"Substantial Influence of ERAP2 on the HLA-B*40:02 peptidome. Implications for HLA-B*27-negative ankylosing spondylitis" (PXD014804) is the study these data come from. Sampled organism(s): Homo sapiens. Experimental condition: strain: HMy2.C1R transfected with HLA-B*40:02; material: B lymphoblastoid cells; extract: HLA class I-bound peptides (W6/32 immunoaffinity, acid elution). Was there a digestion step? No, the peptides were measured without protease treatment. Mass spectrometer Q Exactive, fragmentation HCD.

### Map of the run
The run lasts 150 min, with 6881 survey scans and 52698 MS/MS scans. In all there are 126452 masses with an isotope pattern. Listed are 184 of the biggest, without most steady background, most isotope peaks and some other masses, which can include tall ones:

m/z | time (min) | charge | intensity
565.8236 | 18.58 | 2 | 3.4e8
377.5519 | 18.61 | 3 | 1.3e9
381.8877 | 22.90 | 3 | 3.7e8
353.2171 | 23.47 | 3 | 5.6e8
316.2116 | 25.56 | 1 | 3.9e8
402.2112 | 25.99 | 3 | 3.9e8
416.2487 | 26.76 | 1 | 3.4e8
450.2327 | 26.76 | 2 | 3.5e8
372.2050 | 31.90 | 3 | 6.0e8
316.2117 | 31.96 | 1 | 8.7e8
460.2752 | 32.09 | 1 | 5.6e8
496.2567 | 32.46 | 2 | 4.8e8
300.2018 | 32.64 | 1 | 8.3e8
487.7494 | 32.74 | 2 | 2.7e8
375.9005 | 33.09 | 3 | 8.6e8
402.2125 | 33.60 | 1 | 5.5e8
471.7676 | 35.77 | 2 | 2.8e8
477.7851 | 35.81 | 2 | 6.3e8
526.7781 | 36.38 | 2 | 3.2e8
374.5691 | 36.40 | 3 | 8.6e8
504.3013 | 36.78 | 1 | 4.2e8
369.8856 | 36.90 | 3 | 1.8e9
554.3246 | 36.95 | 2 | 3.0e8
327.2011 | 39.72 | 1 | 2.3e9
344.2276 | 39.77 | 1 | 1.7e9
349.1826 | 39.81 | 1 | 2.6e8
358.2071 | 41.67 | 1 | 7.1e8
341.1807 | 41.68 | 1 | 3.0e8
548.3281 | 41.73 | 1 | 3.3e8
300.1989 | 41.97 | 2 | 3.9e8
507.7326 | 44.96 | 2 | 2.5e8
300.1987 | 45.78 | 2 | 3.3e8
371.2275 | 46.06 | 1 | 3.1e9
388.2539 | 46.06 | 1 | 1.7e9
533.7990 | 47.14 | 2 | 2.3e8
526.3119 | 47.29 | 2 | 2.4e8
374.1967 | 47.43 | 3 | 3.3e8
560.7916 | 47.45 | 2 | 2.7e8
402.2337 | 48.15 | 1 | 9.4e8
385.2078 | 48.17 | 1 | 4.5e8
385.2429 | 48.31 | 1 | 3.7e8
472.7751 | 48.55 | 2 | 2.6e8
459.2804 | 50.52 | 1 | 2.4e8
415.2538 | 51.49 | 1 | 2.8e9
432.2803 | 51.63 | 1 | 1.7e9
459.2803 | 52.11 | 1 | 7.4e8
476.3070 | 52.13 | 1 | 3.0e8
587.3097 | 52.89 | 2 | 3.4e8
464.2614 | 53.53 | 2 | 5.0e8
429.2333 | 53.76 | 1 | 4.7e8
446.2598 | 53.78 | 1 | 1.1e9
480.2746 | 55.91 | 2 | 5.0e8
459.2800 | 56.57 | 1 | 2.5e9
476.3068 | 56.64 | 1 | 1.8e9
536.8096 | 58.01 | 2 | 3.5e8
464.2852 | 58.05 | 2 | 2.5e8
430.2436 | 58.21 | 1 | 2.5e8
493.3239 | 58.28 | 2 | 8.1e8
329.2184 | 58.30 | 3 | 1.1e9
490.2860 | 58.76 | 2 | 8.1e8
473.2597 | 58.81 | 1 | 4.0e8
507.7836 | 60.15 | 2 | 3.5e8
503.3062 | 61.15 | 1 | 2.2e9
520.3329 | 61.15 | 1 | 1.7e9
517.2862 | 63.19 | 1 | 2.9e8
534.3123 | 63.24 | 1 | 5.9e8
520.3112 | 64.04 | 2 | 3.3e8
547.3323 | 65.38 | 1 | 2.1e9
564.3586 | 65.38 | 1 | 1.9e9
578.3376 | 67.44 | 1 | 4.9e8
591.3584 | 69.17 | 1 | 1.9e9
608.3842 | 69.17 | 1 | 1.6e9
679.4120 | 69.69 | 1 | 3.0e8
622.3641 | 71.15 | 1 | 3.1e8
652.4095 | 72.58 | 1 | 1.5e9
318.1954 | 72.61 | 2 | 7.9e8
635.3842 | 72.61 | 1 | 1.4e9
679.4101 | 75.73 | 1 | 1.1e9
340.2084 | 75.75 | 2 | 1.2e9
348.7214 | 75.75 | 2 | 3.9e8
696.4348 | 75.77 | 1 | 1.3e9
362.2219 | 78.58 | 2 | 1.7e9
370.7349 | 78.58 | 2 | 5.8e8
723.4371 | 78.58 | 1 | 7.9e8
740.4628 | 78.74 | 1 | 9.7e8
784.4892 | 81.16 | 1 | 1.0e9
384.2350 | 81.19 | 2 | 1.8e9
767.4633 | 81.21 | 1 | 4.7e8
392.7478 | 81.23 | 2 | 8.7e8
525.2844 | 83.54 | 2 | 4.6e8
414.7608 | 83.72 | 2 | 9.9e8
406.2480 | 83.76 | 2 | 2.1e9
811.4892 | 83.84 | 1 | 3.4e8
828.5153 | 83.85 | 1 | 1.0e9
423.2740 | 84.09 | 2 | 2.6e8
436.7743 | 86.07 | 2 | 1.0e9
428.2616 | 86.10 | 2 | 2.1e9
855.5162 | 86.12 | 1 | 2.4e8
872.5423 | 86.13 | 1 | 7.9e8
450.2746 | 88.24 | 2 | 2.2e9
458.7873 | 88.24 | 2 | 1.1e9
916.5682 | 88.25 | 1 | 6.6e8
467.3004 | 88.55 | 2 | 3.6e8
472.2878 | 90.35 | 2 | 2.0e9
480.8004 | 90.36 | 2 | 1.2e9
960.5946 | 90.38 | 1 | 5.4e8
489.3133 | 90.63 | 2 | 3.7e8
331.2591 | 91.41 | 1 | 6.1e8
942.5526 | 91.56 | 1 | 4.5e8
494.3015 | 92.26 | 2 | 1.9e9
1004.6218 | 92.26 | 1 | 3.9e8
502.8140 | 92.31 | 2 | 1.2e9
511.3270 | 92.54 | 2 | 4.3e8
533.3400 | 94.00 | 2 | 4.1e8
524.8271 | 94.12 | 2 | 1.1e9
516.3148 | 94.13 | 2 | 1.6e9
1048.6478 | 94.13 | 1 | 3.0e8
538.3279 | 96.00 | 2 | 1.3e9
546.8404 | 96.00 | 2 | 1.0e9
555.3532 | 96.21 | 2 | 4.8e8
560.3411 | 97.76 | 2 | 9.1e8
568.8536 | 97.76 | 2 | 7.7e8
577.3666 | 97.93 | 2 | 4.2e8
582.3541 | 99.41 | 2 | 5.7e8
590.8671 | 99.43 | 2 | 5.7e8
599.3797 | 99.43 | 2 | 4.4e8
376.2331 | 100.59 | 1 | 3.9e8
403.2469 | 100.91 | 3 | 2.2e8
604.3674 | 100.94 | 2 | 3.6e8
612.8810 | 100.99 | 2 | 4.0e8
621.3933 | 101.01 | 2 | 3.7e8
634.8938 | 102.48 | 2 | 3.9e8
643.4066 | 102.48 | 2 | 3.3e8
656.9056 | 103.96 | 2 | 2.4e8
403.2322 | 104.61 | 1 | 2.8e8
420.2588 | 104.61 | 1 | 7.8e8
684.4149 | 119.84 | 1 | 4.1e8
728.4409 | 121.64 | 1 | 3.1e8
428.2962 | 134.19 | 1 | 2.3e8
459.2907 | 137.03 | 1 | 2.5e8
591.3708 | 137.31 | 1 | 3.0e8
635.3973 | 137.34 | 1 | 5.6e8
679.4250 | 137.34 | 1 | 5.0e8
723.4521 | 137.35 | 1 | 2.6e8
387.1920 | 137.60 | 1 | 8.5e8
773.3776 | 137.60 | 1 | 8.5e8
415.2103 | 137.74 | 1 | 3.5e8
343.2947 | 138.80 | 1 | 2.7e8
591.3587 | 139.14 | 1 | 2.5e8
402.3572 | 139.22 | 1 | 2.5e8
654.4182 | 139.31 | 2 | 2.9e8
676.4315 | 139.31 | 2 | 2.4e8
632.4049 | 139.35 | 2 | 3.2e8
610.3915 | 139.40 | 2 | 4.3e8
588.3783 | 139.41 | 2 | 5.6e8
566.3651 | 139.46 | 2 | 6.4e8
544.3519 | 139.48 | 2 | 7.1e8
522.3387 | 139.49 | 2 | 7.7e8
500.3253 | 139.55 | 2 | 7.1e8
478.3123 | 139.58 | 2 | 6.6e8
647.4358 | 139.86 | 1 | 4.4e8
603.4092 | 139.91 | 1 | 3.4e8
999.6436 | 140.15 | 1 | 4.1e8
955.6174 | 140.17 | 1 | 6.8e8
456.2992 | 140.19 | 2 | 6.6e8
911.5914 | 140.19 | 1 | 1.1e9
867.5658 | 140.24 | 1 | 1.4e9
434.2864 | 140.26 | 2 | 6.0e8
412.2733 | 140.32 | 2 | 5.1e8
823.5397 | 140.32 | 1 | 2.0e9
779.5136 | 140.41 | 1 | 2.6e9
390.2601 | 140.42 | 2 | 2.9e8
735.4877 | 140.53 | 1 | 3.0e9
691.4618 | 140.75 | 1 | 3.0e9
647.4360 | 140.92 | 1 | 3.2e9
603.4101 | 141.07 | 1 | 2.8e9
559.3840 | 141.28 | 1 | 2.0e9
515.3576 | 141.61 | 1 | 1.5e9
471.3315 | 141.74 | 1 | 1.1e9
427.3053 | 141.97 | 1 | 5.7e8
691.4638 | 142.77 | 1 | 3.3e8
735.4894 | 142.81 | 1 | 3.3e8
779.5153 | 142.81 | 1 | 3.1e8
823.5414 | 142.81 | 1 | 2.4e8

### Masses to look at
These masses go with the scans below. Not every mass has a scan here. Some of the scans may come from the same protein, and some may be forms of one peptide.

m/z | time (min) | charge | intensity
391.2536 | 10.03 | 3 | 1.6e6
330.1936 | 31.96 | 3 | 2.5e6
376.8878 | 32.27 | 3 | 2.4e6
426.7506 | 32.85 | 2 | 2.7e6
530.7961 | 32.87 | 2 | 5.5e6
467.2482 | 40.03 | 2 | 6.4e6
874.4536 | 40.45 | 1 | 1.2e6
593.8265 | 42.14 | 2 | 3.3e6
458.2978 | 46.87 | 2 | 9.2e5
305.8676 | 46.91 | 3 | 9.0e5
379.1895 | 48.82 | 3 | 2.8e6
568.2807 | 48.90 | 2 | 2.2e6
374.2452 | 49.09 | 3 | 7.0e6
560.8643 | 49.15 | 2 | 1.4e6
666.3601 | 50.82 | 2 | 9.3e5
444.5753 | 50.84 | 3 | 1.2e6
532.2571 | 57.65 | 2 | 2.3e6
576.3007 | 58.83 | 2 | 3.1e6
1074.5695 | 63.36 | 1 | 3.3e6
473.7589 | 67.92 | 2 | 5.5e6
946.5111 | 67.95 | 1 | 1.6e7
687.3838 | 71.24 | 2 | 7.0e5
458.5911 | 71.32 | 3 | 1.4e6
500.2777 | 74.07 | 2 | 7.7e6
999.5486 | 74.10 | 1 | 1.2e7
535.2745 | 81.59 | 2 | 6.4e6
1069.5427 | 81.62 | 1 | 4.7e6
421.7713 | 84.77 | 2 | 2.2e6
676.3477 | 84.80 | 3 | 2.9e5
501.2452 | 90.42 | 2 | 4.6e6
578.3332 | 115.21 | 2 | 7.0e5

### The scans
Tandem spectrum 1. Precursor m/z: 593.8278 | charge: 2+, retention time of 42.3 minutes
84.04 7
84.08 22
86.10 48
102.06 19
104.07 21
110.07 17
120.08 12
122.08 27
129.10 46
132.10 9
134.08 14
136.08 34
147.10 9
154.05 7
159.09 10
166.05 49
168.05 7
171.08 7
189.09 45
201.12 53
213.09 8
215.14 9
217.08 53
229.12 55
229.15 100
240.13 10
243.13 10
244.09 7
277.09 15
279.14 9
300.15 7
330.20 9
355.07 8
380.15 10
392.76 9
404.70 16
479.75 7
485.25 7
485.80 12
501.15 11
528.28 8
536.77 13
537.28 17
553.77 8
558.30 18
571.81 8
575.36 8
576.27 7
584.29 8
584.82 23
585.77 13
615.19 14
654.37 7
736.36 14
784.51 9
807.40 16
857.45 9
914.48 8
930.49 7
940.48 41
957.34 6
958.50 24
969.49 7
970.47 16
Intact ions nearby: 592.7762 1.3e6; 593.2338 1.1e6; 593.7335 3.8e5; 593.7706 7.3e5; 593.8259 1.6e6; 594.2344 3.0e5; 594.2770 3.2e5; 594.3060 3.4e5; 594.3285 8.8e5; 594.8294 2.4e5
Fragment ions: imm(E-H2O) 84.04; imm(K-NH3) 84.08; imm(L/I) 86.10; imm(E) 102.06; y1 132.10; a2 189.09; b2 217.08; y2 229.15; y3 330.20; y7++ 392.76; b9++ 479.75; b10++ 528.28; precursor-H2O++ 584.82; y7 784.51; b8 857.45; b9-H2O 940.48; b9 958.50
ID: SEADKRGLTPL
Chance of being right: 0.95
Protein: Acetyl-CoA acetyltransferase, cytosolic (ACAT2, Q9BWD1)

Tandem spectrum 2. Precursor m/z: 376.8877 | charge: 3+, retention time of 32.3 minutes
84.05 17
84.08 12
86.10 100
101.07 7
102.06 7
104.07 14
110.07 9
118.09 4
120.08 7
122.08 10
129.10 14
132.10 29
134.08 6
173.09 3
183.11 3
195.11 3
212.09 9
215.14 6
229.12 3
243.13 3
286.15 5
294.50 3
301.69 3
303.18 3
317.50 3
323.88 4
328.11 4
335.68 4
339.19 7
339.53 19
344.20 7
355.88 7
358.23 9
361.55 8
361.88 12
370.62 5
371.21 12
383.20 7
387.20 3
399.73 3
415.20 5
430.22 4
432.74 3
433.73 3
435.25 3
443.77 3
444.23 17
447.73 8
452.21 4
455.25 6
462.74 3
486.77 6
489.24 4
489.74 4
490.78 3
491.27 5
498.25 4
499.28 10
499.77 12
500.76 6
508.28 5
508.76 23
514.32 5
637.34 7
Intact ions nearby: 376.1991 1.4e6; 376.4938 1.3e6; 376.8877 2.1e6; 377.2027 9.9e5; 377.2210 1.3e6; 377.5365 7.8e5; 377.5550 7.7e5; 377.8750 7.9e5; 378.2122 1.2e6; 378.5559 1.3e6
Fragment ions: imm(E-H2O) 84.05; imm(K-NH3) 84.08; imm(L/I) 86.10; imm(Q) 101.07; imm(E) 102.06; y1 132.10; y2-NH3 243.13; b2 286.15; b5++ 335.68; precursor-NH3+++ 371.21; b6++ 399.73; b7++ 435.25; b8++ 499.28
ID: REDRLKAQL
Chance of being right: 0.99
Protein: Centriolin (CNTRL, Q7Z7A1)

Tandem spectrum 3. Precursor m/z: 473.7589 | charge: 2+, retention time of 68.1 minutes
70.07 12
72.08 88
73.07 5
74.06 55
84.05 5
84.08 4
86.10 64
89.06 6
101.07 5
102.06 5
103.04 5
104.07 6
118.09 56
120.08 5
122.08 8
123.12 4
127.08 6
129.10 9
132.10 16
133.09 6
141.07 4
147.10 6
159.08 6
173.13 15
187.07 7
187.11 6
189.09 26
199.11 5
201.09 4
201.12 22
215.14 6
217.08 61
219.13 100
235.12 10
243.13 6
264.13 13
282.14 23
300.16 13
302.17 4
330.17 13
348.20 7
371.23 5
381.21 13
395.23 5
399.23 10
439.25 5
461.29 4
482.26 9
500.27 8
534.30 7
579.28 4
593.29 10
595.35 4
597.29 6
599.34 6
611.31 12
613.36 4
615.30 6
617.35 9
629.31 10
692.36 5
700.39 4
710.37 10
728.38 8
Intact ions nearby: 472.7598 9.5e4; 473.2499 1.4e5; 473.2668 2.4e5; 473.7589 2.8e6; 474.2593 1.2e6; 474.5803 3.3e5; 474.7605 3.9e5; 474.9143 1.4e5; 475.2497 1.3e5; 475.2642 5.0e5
Fragment ions: imm(P) 70.07; imm(V) 72.08; imm(T) 74.06; imm(E-H2O) 84.05; imm(L/I) 86.10; imm(E) 102.06; y1 118.09; a2 189.09; int PT 199.11; y2-H2O 201.12; int EL-CO 215.14; b2 217.08; y2 219.13; int EL 243.13; int PTT-H2O 282.14; int PTT 300.16; a3 302.17; b3 330.17; int PTTV 399.23; int PTTVT 500.27; y6-H2O 599.34; b6-H2O 611.31; y6 617.35; b6 629.31; a7 700.39; b7-H2O 710.37; b7 728.38
ID: SELPTTVTV
Chance of being right: 0.95
Other contenders: TPTLSDISI (0.05)
The evidence is split between these peptides.
Protein: Nuclear respiratory factor 1 (NRF1, Q16656)

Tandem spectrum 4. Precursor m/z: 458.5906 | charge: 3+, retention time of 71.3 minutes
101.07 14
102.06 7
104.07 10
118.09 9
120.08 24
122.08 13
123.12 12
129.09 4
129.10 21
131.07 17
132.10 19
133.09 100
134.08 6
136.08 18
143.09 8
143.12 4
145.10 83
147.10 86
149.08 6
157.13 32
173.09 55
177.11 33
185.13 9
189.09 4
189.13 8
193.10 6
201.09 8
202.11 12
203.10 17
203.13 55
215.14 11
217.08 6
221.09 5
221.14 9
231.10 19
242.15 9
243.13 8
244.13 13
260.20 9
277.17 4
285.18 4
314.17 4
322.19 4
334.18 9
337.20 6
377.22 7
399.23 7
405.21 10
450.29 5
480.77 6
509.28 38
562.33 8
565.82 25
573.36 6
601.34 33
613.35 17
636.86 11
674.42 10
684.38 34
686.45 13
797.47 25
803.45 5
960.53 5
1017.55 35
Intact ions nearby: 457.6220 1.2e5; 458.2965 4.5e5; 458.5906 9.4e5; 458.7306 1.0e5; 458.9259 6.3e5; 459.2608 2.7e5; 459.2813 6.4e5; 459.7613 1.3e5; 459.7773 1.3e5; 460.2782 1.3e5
Fragment ions: imm(F) 120.08; imm(Y) 136.08; a2 145.10; b2 173.09; int AIG 242.15; b3 244.13; y2 322.19; int IGY 334.18; y6++ 399.23; int AIGY 405.21; y3 450.29; y7++ 480.77; y8++ 509.28; y9++ 565.82; y10++ 601.34; y4 613.35; y11++ 636.86; y5 684.38; y6 797.47; y7 960.53; y8 1017.55
ID: TAAIGYLAYKRF
Chance of being right: 0.99
Protein: CDGSH iron-sulfur domain-containing protein 1 (CISD1, Q9NZ45)

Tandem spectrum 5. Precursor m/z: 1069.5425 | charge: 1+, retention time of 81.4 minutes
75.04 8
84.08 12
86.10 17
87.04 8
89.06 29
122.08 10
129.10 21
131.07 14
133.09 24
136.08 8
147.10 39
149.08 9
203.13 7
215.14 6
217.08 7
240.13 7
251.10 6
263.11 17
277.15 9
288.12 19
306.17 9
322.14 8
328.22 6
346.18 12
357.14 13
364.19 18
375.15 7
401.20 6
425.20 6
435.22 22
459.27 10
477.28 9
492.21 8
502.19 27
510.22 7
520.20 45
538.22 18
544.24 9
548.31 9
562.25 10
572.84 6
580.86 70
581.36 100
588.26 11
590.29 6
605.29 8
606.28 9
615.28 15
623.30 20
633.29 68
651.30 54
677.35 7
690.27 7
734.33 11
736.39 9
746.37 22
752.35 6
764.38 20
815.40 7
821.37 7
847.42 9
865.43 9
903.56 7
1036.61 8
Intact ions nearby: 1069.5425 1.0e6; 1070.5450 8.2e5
Fragment ions: imm(L/I) 86.10; imm(Y) 136.08; b2 217.08; b3 288.12; y3 306.17; int ASY 322.14; int LIT 328.22; int SYL-H2O 346.18; int SYL 364.19; b4 375.15; int ASYL 435.22; a5 510.22; b5-H2O 520.20; b5 538.22; a6 623.30; b6-H2O 633.29; b6 651.30; a7 736.39; b7-H2O 746.37; b7 764.38; b8-H2O 847.42; b8 865.43
ID: SEASYLITSV
Chance of being right: 0.99
Protein: Long-chain-fatty-acid--CoA ligase 4 (ACSL4, O60488)

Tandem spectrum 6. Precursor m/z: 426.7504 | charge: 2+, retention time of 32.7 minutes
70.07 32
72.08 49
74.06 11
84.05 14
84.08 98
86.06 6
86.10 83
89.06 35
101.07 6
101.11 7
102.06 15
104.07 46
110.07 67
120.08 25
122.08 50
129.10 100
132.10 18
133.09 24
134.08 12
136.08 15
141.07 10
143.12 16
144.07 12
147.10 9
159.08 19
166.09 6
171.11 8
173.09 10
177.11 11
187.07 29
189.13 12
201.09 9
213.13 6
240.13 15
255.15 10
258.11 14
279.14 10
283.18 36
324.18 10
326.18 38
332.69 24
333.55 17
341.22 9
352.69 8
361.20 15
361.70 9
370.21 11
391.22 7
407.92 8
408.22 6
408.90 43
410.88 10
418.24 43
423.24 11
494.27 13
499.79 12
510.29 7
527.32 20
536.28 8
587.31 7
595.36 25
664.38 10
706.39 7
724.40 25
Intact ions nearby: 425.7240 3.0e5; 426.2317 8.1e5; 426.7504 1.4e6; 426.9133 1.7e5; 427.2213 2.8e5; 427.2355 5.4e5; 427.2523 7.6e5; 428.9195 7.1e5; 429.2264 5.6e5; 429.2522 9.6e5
Fragment ions: imm(V) 72.08; imm(E-H2O) 84.05; imm(K-NH3) 84.08; imm(L/I) 86.10; a1 101.11; imm(E) 102.06; imm(H) 110.07; y1 132.10; y2-H2O 171.11; y2 189.13; y4++ 213.13; b2-H2O 240.13; b6-NH3++ 324.18; y3 326.18; b6++ 332.69; b7-NH3++ 352.69; b7++ 361.20; precursor-NH3++ 418.24; b5-NH3 510.29; b5 527.32; y6 595.36; b6 664.38; y7-H2O 706.39; y7 724.40
ID: KEAVVHGL
Chance of being right: 0.99
Protein: Long-chain-fatty-acid--CoA ligase 4 (ACSL4, O60488)

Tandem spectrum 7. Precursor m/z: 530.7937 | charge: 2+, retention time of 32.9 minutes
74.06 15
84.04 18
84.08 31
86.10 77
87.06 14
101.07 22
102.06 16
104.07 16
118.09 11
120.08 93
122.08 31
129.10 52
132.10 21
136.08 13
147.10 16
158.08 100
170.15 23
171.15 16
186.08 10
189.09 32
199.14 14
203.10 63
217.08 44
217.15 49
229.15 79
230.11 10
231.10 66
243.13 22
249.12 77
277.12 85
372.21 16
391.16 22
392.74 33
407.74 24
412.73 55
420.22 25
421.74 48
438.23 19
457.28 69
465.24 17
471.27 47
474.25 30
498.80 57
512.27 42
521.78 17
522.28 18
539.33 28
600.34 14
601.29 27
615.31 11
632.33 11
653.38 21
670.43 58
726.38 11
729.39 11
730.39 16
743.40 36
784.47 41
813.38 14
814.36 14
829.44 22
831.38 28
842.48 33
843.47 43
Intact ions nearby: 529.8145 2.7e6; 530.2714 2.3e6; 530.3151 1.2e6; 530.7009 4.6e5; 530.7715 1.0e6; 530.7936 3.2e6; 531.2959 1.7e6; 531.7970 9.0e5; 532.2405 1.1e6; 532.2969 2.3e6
Fragment ions: imm(E-H2O) 84.04; imm(K-NH3) 84.08; imm(L/I) 86.10; imm(N) 87.06; imm(Q) 101.07; imm(E) 102.06; imm(F) 120.08; y1 132.10; a2 249.12; b2 277.12; b3 391.16; y7++ 392.74; b8++ 465.24; precursor-H2O++ 521.78; precursor-NH3++ 522.28; int PKQGK 539.33; y6 670.43; y7 784.47
ID: FENPKQGKL
Chance of being right: 0.90
Protein: Double-stranded RNA-specific adenosine deaminase (ADAR, P55265)

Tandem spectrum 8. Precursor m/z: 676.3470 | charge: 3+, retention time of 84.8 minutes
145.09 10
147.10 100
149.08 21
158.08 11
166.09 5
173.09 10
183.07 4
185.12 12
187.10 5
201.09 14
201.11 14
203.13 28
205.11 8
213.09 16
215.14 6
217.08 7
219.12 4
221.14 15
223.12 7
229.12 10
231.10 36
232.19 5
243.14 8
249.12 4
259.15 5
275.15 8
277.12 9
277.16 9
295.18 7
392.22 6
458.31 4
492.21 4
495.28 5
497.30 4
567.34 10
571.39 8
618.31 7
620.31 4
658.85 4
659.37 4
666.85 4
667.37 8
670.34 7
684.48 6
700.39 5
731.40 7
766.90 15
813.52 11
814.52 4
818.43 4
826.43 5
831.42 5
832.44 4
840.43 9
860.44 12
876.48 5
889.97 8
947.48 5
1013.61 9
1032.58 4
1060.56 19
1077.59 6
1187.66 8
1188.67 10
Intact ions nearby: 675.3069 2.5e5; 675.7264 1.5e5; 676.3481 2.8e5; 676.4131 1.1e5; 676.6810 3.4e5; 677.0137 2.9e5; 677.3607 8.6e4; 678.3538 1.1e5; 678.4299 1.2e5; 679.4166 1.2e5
Fragment ions: y2-H2O 231.10; int SQEF 492.21; b4 618.31; precursor-H2O+++ 670.34; b5 731.40; b12++ 766.90; b13-H2O++ 831.42; b13++ 840.43; b6 860.44; b14++ 889.97; b7 947.48; b8 1060.56; b9 1188.67
ID: FRWQLESLKSQEFVET
Chance of being right: 0.99
Protein: Tumor necrosis factor alpha-induced protein 3 (TNFAIP3, P21580)

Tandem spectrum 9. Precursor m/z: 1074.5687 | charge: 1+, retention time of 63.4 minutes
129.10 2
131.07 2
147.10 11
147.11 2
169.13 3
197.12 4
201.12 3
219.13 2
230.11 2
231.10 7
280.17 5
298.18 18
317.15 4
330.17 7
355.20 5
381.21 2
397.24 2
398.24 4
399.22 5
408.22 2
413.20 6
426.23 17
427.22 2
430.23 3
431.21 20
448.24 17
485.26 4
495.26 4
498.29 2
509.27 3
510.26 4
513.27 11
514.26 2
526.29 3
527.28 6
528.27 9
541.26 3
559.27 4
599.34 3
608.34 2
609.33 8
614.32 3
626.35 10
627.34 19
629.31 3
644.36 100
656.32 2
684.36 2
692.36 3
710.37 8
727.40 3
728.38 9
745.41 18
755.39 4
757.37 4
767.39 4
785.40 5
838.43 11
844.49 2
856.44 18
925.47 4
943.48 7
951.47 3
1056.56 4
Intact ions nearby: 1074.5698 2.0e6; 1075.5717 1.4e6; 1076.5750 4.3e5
Fragment ions: b2 231.10; int VTP-H2O 280.17; int VTP 298.18; int TGAS 317.15; b3 330.17; int PVTG 355.20; int VTPV 397.24; int TPVT 399.22; int PVTGA 426.23; int EVTP 427.22; y5-H2O 430.23; b4 431.21; y5 448.24; b5-H2O 510.26; int PVTGAS 513.27; b5 528.27; a6 599.34; b6-H2O 609.33; y7-H2O 626.35; b6 627.34; y7 644.36; b7-H2O 710.37; y8-H2O 727.40; b7 728.38; y8 745.41; b8-H2O 767.39; b8 785.40; b9-H2O 838.43; b9 856.44; b10-H2O 925.47; b10 943.48; precursor-H2O 1056.56
ID: TEVTPVTGASL
Chance of being right: 0.99
Protein: Double-stranded RNA-specific adenosine deaminase (ADAR, P55265)

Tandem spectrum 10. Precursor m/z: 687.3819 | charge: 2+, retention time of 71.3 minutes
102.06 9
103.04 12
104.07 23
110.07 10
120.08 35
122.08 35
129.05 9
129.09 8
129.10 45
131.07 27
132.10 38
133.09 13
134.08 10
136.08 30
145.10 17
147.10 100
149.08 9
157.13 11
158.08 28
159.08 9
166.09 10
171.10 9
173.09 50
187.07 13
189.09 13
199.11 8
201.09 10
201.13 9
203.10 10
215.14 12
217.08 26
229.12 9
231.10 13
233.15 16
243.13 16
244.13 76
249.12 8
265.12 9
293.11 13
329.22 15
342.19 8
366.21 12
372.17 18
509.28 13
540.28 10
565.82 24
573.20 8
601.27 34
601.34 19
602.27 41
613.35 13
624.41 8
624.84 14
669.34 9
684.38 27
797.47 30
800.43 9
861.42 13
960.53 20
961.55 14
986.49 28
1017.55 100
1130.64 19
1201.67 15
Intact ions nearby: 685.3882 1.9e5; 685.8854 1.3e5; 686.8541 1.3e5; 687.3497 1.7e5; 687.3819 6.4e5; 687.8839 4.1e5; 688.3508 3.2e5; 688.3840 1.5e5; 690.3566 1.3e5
Same neutral mass as scan 4, at another charge and at about the same time. The peaks in common include that scan's y4, y5, y6, y7, y8, y8++, y9++ and y10++.
Fragment ions: imm(F) 120.08; imm(Y) 136.08; a2 145.10; y1 166.09; b2 173.09; b3 244.13; y8++ 509.28; y9++ 565.82; y10++ 601.34; y4 613.35; y5 684.38; y6 797.47; y7 960.53; y8 1017.55; y9 1130.64; y10 1201.67
ID: TAAIGYLAYKRF
Chance of being right: 0.99
Protein: CDGSH iron-sulfur domain-containing protein 1 (CISD1, Q9NZ45)

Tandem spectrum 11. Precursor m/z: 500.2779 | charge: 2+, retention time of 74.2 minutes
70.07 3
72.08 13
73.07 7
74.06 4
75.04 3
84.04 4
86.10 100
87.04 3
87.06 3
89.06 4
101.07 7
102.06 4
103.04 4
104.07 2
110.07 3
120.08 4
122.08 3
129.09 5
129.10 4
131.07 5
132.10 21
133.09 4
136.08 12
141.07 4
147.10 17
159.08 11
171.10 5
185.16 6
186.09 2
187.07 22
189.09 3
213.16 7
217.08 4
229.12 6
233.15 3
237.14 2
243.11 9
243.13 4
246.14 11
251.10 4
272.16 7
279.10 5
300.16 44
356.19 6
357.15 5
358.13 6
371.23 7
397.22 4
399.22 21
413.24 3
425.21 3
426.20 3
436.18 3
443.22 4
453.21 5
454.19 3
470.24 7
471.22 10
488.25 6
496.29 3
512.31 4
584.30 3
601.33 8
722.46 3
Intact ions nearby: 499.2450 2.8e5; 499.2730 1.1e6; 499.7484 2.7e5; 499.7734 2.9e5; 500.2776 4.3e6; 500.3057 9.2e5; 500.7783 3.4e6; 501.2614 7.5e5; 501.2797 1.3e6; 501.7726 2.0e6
Fragment ions: imm(V) 72.08; imm(E-H2O) 84.04; imm(L/I) 86.10; imm(N) 87.06; imm(Q) 101.07; imm(E) 102.06; y1 132.10; a2 159.08; int IV-CO 185.16; int GQ 186.09; b2 187.07; int IV 213.16; y2-NH3 229.12; int QN 243.11; int EI 243.13; y2 246.14; a3 272.16; b3 300.16; y3-H2O 356.19; a4 371.23; b4 399.22; y5-NH3 471.22; y5 488.25; b5 512.31; y6-NH3 584.30; y6 601.33
ID: GEIVIGGQNI
Chance of being right: 0.99
Protein: Long-chain-fatty-acid--CoA ligase 4 (ACSL4, O60488)

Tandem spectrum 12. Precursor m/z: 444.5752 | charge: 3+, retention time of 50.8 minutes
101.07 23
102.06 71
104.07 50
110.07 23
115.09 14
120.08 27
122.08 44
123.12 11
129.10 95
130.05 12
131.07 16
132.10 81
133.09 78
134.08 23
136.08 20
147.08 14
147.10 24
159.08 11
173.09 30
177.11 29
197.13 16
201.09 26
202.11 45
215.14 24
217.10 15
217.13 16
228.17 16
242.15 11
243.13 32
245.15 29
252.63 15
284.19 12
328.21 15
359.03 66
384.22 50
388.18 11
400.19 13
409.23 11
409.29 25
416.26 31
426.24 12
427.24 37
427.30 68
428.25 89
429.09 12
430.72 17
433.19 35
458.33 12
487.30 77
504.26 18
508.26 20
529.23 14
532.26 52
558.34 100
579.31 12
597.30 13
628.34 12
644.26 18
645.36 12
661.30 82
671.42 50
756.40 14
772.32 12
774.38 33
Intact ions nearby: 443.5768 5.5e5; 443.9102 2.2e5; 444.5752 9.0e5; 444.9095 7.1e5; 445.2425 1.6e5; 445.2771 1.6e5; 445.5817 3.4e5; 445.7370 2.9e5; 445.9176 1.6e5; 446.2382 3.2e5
Fragment ions: imm(Q) 101.07; imm(E) 102.06; y1 132.10; b3++ 217.10; int LAAQ 384.22; y3 416.26; b3 433.19; y4 487.30; a4 504.26; b4 532.26; y5 558.34; b5-CH4SO 597.30; b5 661.30; y6 671.42; b6 774.38
ID: REM(ox)VELAAQRL
Chance of being right: 0.98
Protein: Cleavage and polyadenylation specificity factor subunit 3 (CPSF3, Q9UKF6)

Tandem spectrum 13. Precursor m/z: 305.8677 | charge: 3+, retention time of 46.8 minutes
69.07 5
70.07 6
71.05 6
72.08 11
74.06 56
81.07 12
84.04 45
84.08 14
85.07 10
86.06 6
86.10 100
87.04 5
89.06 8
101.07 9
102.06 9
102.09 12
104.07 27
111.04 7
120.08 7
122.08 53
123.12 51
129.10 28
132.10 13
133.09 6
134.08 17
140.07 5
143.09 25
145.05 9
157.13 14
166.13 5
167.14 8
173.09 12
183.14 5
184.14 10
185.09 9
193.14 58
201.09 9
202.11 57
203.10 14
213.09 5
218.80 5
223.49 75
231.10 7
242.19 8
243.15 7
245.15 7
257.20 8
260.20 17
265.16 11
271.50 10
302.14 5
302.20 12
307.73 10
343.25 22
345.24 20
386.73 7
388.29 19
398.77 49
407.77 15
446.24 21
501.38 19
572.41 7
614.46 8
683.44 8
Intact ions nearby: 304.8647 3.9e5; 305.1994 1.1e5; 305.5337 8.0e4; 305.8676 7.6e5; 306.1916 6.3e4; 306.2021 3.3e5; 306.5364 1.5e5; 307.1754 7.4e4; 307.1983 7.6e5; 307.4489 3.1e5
Fragment ions: a1 74.06; imm(E-H2O) 84.04; imm(K-NH3) 84.08; imm(L/I) 86.10; imm(E) 102.06; y1 132.10; a2 203.10; b2-H2O 213.09; b2 231.10; y2-H2O 242.19; y2 260.20; b3 302.14; y5++ 307.73; y6++ 343.25; y3 388.29; y7-H2O++ 398.77; y7++ 407.77; y4 501.38; y5 614.46
ID: TEALIKKL
Chance of being right: 0.99
Protein: Centriolin (CNTRL, Q7Z7A1)

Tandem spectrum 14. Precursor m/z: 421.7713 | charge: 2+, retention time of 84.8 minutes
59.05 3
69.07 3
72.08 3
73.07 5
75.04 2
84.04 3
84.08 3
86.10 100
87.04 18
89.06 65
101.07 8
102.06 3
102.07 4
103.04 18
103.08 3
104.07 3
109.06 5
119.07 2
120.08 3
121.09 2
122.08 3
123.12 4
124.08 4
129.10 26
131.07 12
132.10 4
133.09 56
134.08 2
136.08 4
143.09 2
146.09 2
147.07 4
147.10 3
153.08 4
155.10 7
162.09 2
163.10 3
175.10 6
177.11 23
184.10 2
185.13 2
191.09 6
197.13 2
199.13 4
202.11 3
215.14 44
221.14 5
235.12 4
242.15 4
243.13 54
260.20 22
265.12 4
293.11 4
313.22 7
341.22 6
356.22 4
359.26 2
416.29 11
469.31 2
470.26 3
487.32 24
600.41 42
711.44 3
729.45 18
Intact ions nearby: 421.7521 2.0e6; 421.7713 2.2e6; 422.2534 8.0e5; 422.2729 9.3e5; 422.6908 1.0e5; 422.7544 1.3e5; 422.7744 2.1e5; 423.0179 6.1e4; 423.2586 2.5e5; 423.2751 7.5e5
Fragment ions: imm(V) 72.08; imm(E-H2O) 84.04; imm(K-NH3) 84.08; imm(L/I) 86.10; imm(E) 102.06; y1 132.10; int IA 185.13; a2 215.14; int IAG 242.15; b2 243.13; y2 260.20; int IAGV 341.22; y3 359.26; y4 416.29; y5 487.32; y6 600.41; b7 711.44; y7 729.45
ID: IEIAGVKL
Chance of being right: 0.99
Protein: Cleavage and polyadenylation specificity factor subunit 3 (CPSF3, Q9UKF6)

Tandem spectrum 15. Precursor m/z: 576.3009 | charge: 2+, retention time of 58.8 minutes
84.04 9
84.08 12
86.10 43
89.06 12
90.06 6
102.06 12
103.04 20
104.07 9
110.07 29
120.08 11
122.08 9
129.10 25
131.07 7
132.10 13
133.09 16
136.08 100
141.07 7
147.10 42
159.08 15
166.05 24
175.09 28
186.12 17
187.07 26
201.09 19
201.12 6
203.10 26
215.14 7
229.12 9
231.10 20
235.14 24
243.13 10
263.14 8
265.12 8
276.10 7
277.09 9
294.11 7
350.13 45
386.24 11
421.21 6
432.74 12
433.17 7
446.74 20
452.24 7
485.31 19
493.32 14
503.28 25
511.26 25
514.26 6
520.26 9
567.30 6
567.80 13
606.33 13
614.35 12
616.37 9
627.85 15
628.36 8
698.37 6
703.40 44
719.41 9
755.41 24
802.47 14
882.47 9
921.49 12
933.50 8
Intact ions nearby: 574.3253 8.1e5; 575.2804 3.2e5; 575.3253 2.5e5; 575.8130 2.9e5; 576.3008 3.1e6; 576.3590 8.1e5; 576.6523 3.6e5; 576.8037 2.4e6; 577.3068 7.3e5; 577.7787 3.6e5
Fragment ions: imm(E-H2O) 84.04; imm(K-NH3) 84.08; imm(L/I) 86.10; y1 90.06; imm(E) 102.06; imm(Y) 136.08; a2 159.08; b2 187.07; y2-H2O 201.09; b3 350.13; int SLGK 386.24; y5 503.28; precursor-H2O++ 567.30; y6 616.37; y7 703.40; y8 802.47; b9 933.50
ID: GEYVSLGKVEA
Chance of being right: 0.99
Protein: Long-chain-fatty-acid--CoA ligase 4 (ACSL4, O60488) (or a close relative)

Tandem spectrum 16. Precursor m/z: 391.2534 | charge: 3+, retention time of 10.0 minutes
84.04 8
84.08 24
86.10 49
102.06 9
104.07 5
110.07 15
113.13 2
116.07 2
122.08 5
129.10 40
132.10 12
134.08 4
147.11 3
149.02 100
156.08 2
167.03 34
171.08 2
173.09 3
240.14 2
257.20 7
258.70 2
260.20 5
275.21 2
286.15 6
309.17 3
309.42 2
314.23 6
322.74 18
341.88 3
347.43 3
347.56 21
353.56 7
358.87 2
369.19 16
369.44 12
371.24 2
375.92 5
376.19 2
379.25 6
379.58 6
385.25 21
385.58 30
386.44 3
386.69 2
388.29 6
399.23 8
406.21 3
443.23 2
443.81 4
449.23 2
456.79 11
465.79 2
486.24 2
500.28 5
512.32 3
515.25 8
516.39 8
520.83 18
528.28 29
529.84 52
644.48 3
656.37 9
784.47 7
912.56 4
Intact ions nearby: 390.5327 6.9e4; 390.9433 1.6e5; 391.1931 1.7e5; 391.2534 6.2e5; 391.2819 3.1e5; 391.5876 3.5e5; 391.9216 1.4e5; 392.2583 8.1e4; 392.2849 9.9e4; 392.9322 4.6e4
Fragment ions: imm(E-H2O) 84.04; imm(K-NH3) 84.08; imm(L/I) 86.10; imm(E) 102.06; y1 132.10; y4++ 258.70; y2 260.20; b2 286.15; y5-NH3++ 314.23; y5++ 322.74; a3 371.24; precursor-H2O+++ 385.25; precursor-NH3+++ 385.58; y3 388.29; b3 399.23; y7++ 443.81; b7++ 456.79; a4 500.28; b8-NH3++ 512.32; y4 516.39; b8++ 520.83; b4 528.28; y5 644.48; b5 656.37; b6 784.47; b7 912.56
ID: RELEKKKKL
Chance of being right: 0.90
Protein: Centriolin (CNTRL, Q7Z7A1)

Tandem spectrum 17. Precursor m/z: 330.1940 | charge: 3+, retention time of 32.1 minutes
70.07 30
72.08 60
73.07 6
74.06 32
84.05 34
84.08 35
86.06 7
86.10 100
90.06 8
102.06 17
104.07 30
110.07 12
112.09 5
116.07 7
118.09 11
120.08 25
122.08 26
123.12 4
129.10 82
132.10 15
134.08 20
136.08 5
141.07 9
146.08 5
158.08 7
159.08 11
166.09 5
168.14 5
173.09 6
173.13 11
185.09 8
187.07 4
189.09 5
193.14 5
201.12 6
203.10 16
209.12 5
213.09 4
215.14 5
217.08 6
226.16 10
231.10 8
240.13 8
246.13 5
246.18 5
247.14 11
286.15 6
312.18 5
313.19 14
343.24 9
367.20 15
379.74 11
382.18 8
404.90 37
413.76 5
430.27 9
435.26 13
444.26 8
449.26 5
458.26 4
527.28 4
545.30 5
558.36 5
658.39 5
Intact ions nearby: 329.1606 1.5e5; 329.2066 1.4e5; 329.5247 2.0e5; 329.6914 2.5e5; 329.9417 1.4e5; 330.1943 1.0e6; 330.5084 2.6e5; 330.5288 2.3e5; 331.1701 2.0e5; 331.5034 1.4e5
Fragment ions: imm(P) 70.07; imm(V) 72.08; a1 74.06; imm(E-H2O) 84.05; imm(K-NH3) 84.08; imm(L/I) 86.10; imm(E) 102.06; y1 118.09; a2 203.10; b2-H2O 213.09; b2 231.10; y2 246.18; int KSP 313.19; y3 343.24; y7++ 379.74; y4 430.27; y8-H2O++ 435.26; y8++ 444.26; int ESLK 458.26; y5 558.36
ID: TESLKSPKV
Chance of being right: 0.99
Protein: Thioredoxin domain-containing protein 15 (TXNDC15, Q96J42)

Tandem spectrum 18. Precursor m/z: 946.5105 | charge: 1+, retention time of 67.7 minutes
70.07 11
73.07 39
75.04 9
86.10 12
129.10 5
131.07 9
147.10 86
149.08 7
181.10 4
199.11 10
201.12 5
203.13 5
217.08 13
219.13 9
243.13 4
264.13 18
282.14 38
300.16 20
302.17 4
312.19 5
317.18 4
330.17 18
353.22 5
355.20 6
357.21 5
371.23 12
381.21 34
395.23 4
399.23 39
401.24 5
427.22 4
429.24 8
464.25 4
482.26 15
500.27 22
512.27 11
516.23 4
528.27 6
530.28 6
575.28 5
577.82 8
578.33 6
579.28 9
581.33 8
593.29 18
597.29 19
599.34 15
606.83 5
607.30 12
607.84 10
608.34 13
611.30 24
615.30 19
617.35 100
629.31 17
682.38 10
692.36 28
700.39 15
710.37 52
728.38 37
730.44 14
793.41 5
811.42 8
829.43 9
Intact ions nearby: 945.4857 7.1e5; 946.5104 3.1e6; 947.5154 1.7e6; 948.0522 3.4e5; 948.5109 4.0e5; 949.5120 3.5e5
The same neutral mass as scan 3, at another charge and at about the same time. Recurring here: scan 3's b2, b3, b6, b7, y2 and y6.
Fragment ions: imm(P) 70.07; imm(L/I) 86.10; y2-H2O 201.12; b2 217.08; y2 219.13; int PTT-H2O 282.14; int PTT 300.16; a3 302.17; int LPT 312.19; b3 330.17; a4 399.23; y4-H2O 401.24; b4 427.22; a5 500.27; b5 528.27; y6-H2O 599.34; b6-H2O 611.30; y6 617.35; b6 629.31; a7 700.39; b7-H2O 710.37; b7 728.38; y7 730.44; b8-H2O 811.42; b8 829.43
ID: SELPTTVTV
Chance of being right: 0.99
Protein: Nuclear respiratory factor 1 (NRF1, Q16656)

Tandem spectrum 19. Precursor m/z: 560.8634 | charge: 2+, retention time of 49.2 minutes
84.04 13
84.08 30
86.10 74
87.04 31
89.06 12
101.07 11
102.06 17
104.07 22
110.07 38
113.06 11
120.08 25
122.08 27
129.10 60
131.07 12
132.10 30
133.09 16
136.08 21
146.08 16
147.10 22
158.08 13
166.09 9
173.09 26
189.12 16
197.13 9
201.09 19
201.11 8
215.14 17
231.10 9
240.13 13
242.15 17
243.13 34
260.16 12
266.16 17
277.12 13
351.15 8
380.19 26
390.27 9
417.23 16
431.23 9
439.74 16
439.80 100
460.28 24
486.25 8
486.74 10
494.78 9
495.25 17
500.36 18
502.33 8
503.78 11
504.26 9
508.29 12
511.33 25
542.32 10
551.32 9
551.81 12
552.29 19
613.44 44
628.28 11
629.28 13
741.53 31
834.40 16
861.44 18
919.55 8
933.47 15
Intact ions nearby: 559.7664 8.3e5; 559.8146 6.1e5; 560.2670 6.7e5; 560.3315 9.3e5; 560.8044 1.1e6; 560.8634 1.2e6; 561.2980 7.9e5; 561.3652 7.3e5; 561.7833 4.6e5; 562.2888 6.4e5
Fragment ions: imm(E-H2O) 84.04; imm(K-NH3) 84.08; imm(L/I) 86.10; imm(E) 102.06; imm(H) 110.07; a2 215.14; b2 243.13; b3 380.19; y7++ 439.80; y4 500.36; b8++ 502.33; b4 508.29; y5 613.44; y6 741.53
ID: LEHKIIIRV
Chance of being right: 0.99
Protein: DNA-directed RNA polymerase II subunit RPB11-a (POLR2J, P52435) (or a close relative)

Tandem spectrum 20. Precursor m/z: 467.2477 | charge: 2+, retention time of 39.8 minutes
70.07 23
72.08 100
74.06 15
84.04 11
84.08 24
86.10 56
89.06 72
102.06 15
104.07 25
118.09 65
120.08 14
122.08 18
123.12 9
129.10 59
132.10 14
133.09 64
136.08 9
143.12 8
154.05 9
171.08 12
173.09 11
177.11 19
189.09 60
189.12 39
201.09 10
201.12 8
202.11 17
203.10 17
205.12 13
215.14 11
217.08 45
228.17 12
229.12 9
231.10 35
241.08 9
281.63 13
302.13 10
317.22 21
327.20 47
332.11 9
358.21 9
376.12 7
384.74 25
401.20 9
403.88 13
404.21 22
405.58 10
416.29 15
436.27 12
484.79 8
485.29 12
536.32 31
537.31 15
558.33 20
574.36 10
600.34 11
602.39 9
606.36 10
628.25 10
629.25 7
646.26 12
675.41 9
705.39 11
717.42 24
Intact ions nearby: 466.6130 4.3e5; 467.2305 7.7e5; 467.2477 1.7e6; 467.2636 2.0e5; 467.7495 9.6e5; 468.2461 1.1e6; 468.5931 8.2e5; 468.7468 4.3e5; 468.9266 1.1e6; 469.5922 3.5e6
Fragment ions: imm(V) 72.08; imm(E-H2O) 84.04; imm(K-NH3) 84.08; imm(E) 102.06; y1 118.09; a2 189.09; y2 189.12; b2 217.08; int DSV 302.13; y3 317.22; b3 332.11; int DSVV 401.20; y4 416.29; y6 602.39; y7 717.42
ID: SEDSVVKAV
Chance of being right: 0.99
Protein: Centromere protein I (CENPI, Q92674)

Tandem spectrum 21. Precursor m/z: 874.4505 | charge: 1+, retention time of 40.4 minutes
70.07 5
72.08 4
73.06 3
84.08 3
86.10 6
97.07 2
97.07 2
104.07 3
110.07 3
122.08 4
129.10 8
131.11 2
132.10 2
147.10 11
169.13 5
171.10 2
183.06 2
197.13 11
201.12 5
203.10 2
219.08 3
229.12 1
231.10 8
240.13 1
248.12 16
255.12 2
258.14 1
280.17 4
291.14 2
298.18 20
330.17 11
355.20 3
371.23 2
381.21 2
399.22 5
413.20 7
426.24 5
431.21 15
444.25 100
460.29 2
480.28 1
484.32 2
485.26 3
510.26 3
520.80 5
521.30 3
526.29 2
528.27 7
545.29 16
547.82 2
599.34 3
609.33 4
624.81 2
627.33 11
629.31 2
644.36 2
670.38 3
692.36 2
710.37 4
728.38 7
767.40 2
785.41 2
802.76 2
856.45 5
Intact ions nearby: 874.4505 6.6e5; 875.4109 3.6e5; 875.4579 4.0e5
Relative to scan 9, the neutral mass is about 200.12 Da lighter. The peaks in common include that scan's b2, b3, b4, b5, b6, b7 and b8. Shifted by that mass: scan 9's y5 to 248.12 (y3 here), y7 to 444.25 (y5 here), y8 to 545.29 (y6 here).
Fragment ions: imm(P) 70.07; imm(V) 72.08; int PV-CO 169.13; int PV 197.13; int VT 201.12; a2 203.10; int EV 229.12; b2 231.10; int VTG-H2O 240.13; y3 248.12; int VTG 258.14; int VTP-H2O 280.17; int VTP 298.18; b3 330.17; int PVTG 355.20; int TPVT 399.22; b4-H2O 413.20; y5-H2O 426.24; b4 431.21; y5 444.25; b5-H2O 510.26; b5 528.27; y6 545.29; a6 599.34; b6-H2O 609.33; b6 627.33; y7 644.36; b7-H2O 710.37; b7 728.38; b8-H2O 767.40; b8 785.41
ID: TEVTPVTGA
Chance of being right: 0.99
Protein: Double-stranded RNA-specific adenosine deaminase (ADAR, P55265)

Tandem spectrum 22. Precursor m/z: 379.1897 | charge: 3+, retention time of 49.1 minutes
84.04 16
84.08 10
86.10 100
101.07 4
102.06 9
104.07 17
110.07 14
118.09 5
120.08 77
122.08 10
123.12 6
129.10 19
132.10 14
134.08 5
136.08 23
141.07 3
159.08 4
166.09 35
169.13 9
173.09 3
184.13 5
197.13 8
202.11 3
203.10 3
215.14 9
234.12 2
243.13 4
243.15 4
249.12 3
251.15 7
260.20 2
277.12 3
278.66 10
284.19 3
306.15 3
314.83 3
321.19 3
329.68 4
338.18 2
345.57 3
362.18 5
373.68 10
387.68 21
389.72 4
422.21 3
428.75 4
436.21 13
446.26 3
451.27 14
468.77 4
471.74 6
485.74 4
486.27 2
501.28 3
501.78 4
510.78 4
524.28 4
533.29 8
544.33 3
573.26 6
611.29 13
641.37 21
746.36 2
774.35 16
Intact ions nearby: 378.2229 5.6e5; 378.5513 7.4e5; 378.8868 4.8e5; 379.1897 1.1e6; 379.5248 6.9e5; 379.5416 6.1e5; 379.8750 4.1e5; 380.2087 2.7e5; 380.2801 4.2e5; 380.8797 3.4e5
Fragment ions: imm(E-H2O) 84.04; imm(E) 102.06; imm(H) 110.07; imm(F) 120.08; imm(Y) 136.08; y1 166.09; a2 203.10; b5++ 306.15; b6++ 387.68; b7++ 436.21; b8++ 485.74; b5 611.29; a6 746.36; b6 774.35
ID: TESRHYPVF
Chance of being right: 0.98
Protein: Double-stranded RNA-specific adenosine deaminase (ADAR, P55265)

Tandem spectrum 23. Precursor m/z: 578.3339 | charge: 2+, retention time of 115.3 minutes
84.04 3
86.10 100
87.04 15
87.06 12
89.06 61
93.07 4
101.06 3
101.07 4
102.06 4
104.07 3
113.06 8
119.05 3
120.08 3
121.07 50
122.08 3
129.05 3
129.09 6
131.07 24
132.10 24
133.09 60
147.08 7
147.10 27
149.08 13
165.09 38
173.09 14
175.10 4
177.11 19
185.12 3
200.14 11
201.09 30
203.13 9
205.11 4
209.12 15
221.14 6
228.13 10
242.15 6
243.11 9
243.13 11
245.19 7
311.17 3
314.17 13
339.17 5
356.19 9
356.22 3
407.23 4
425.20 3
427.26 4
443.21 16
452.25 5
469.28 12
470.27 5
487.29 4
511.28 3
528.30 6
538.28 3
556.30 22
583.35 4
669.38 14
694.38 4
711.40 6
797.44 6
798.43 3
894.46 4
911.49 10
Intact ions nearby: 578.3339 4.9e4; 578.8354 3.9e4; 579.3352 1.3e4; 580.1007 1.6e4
Fragment ions: imm(E-H2O) 84.04; imm(L/I) 86.10; imm(N) 87.06; imm(Q) 101.07; imm(E) 102.06; y1 132.10; a2 173.09; b2 201.09; y2 245.19; b3 314.17; int LQN 356.19; b4-H2O 425.20; b4 443.21; y4-H2O 469.28; y4-NH3 470.27; y4 487.29; a5 528.30; b5-H2O 538.28; b5 556.30; y5-NH3 583.35; b6 669.38; b7 797.44; b8-NH3 894.46; b8 911.49
ID: AEIELLQNLL
Chance of being right: 0.99
Protein: Centriolin (CNTRL, Q7Z7A1)

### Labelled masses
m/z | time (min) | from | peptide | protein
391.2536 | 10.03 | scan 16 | RELEKKKKL | CNTRL
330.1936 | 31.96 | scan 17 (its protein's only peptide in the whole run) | TESLKSPKV | TXNDC15 (rests on one peptide)
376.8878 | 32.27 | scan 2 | REDRLKAQL | CNTRL
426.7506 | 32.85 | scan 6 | KEAVVHGL | ACSL4
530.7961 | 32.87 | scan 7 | FENPKQGKL | ADAR
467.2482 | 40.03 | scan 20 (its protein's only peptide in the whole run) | SEDSVVKAV | CENPI (rests on one peptide)
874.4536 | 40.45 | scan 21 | TEVTPVTGA | ADAR
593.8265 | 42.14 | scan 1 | SEADKRGLTPL | ACAT2
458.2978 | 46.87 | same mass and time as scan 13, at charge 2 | TEALIKKL | CNTRL
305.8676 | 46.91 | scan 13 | TEALIKKL | CNTRL
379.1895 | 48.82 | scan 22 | TESRHYPVF | ADAR
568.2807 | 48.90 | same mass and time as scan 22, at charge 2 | TESRHYPVF | ADAR
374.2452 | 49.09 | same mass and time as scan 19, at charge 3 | LEHKIIIRV | POLR2J (or a close relative)
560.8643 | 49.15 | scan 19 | LEHKIIIRV | POLR2J (or a close relative)
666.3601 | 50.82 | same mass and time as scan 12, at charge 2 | REM(ox)VELAAQRL | CPSF3
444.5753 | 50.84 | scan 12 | REM(ox)VELAAQRL | CPSF3
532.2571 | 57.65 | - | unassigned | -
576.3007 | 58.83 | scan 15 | GEYVSLGKVEA | ACSL4 (or a close relative)
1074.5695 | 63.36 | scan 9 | TEVTPVTGASL | ADAR
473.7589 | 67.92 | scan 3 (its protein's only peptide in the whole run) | SELPTTVTV | NRF1 (rests on one peptide)
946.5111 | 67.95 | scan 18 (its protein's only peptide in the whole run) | SELPTTVTV | NRF1 (rests on one peptide)
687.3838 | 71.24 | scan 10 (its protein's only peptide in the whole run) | TAAIGYLAYKRF | CISD1 (rests on one peptide)
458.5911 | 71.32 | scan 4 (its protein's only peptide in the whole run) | TAAIGYLAYKRF | CISD1 (rests on one peptide)
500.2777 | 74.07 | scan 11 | GEIVIGGQNI | ACSL4
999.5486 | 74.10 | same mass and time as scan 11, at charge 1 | GEIVIGGQNI | ACSL4
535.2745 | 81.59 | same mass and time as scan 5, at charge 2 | SEASYLITSV | ACSL4
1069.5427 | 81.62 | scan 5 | SEASYLITSV | ACSL4
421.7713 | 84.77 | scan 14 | IEIAGVKL | CPSF3
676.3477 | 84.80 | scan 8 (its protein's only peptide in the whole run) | FRWQLESLKSQEFVET | TNFAIP3 (rests on one peptide)
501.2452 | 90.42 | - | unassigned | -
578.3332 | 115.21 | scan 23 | AEIELLQNLL | CNTRL

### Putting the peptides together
- Scans 2, 13, 16 and 23: 4 peptides of Centriolin (CNTRL, Q7Z7A1). These scans cover residues 84-91, 952-960, 1041-1050 and 2244-2252 of its 2325 residues.
- Scans 5, 6, 11 and 15: 4 peptides of Long-chain-fatty-acid--CoA ligase 4 (ACSL4, O60488). These scans cover residues 186-193, 196-205, 517-526 and 580-590 of its 711 residues. 1 of the peptides could also come from a close relative.
- Scans 7, 9, 21 and 22: 4 peptides of Double-stranded RNA-specific adenosine deaminase (ADAR, P55265). These scans cover residues 805-815 and 984-1000 of its 1226 residues.
- Scans 12 and 14: 2 peptides of Cleavage and polyadenylation specificity factor subunit 3 (CPSF3, Q9UKF6). These scans cover residues 167-174 and 666-676 of its 684 residues.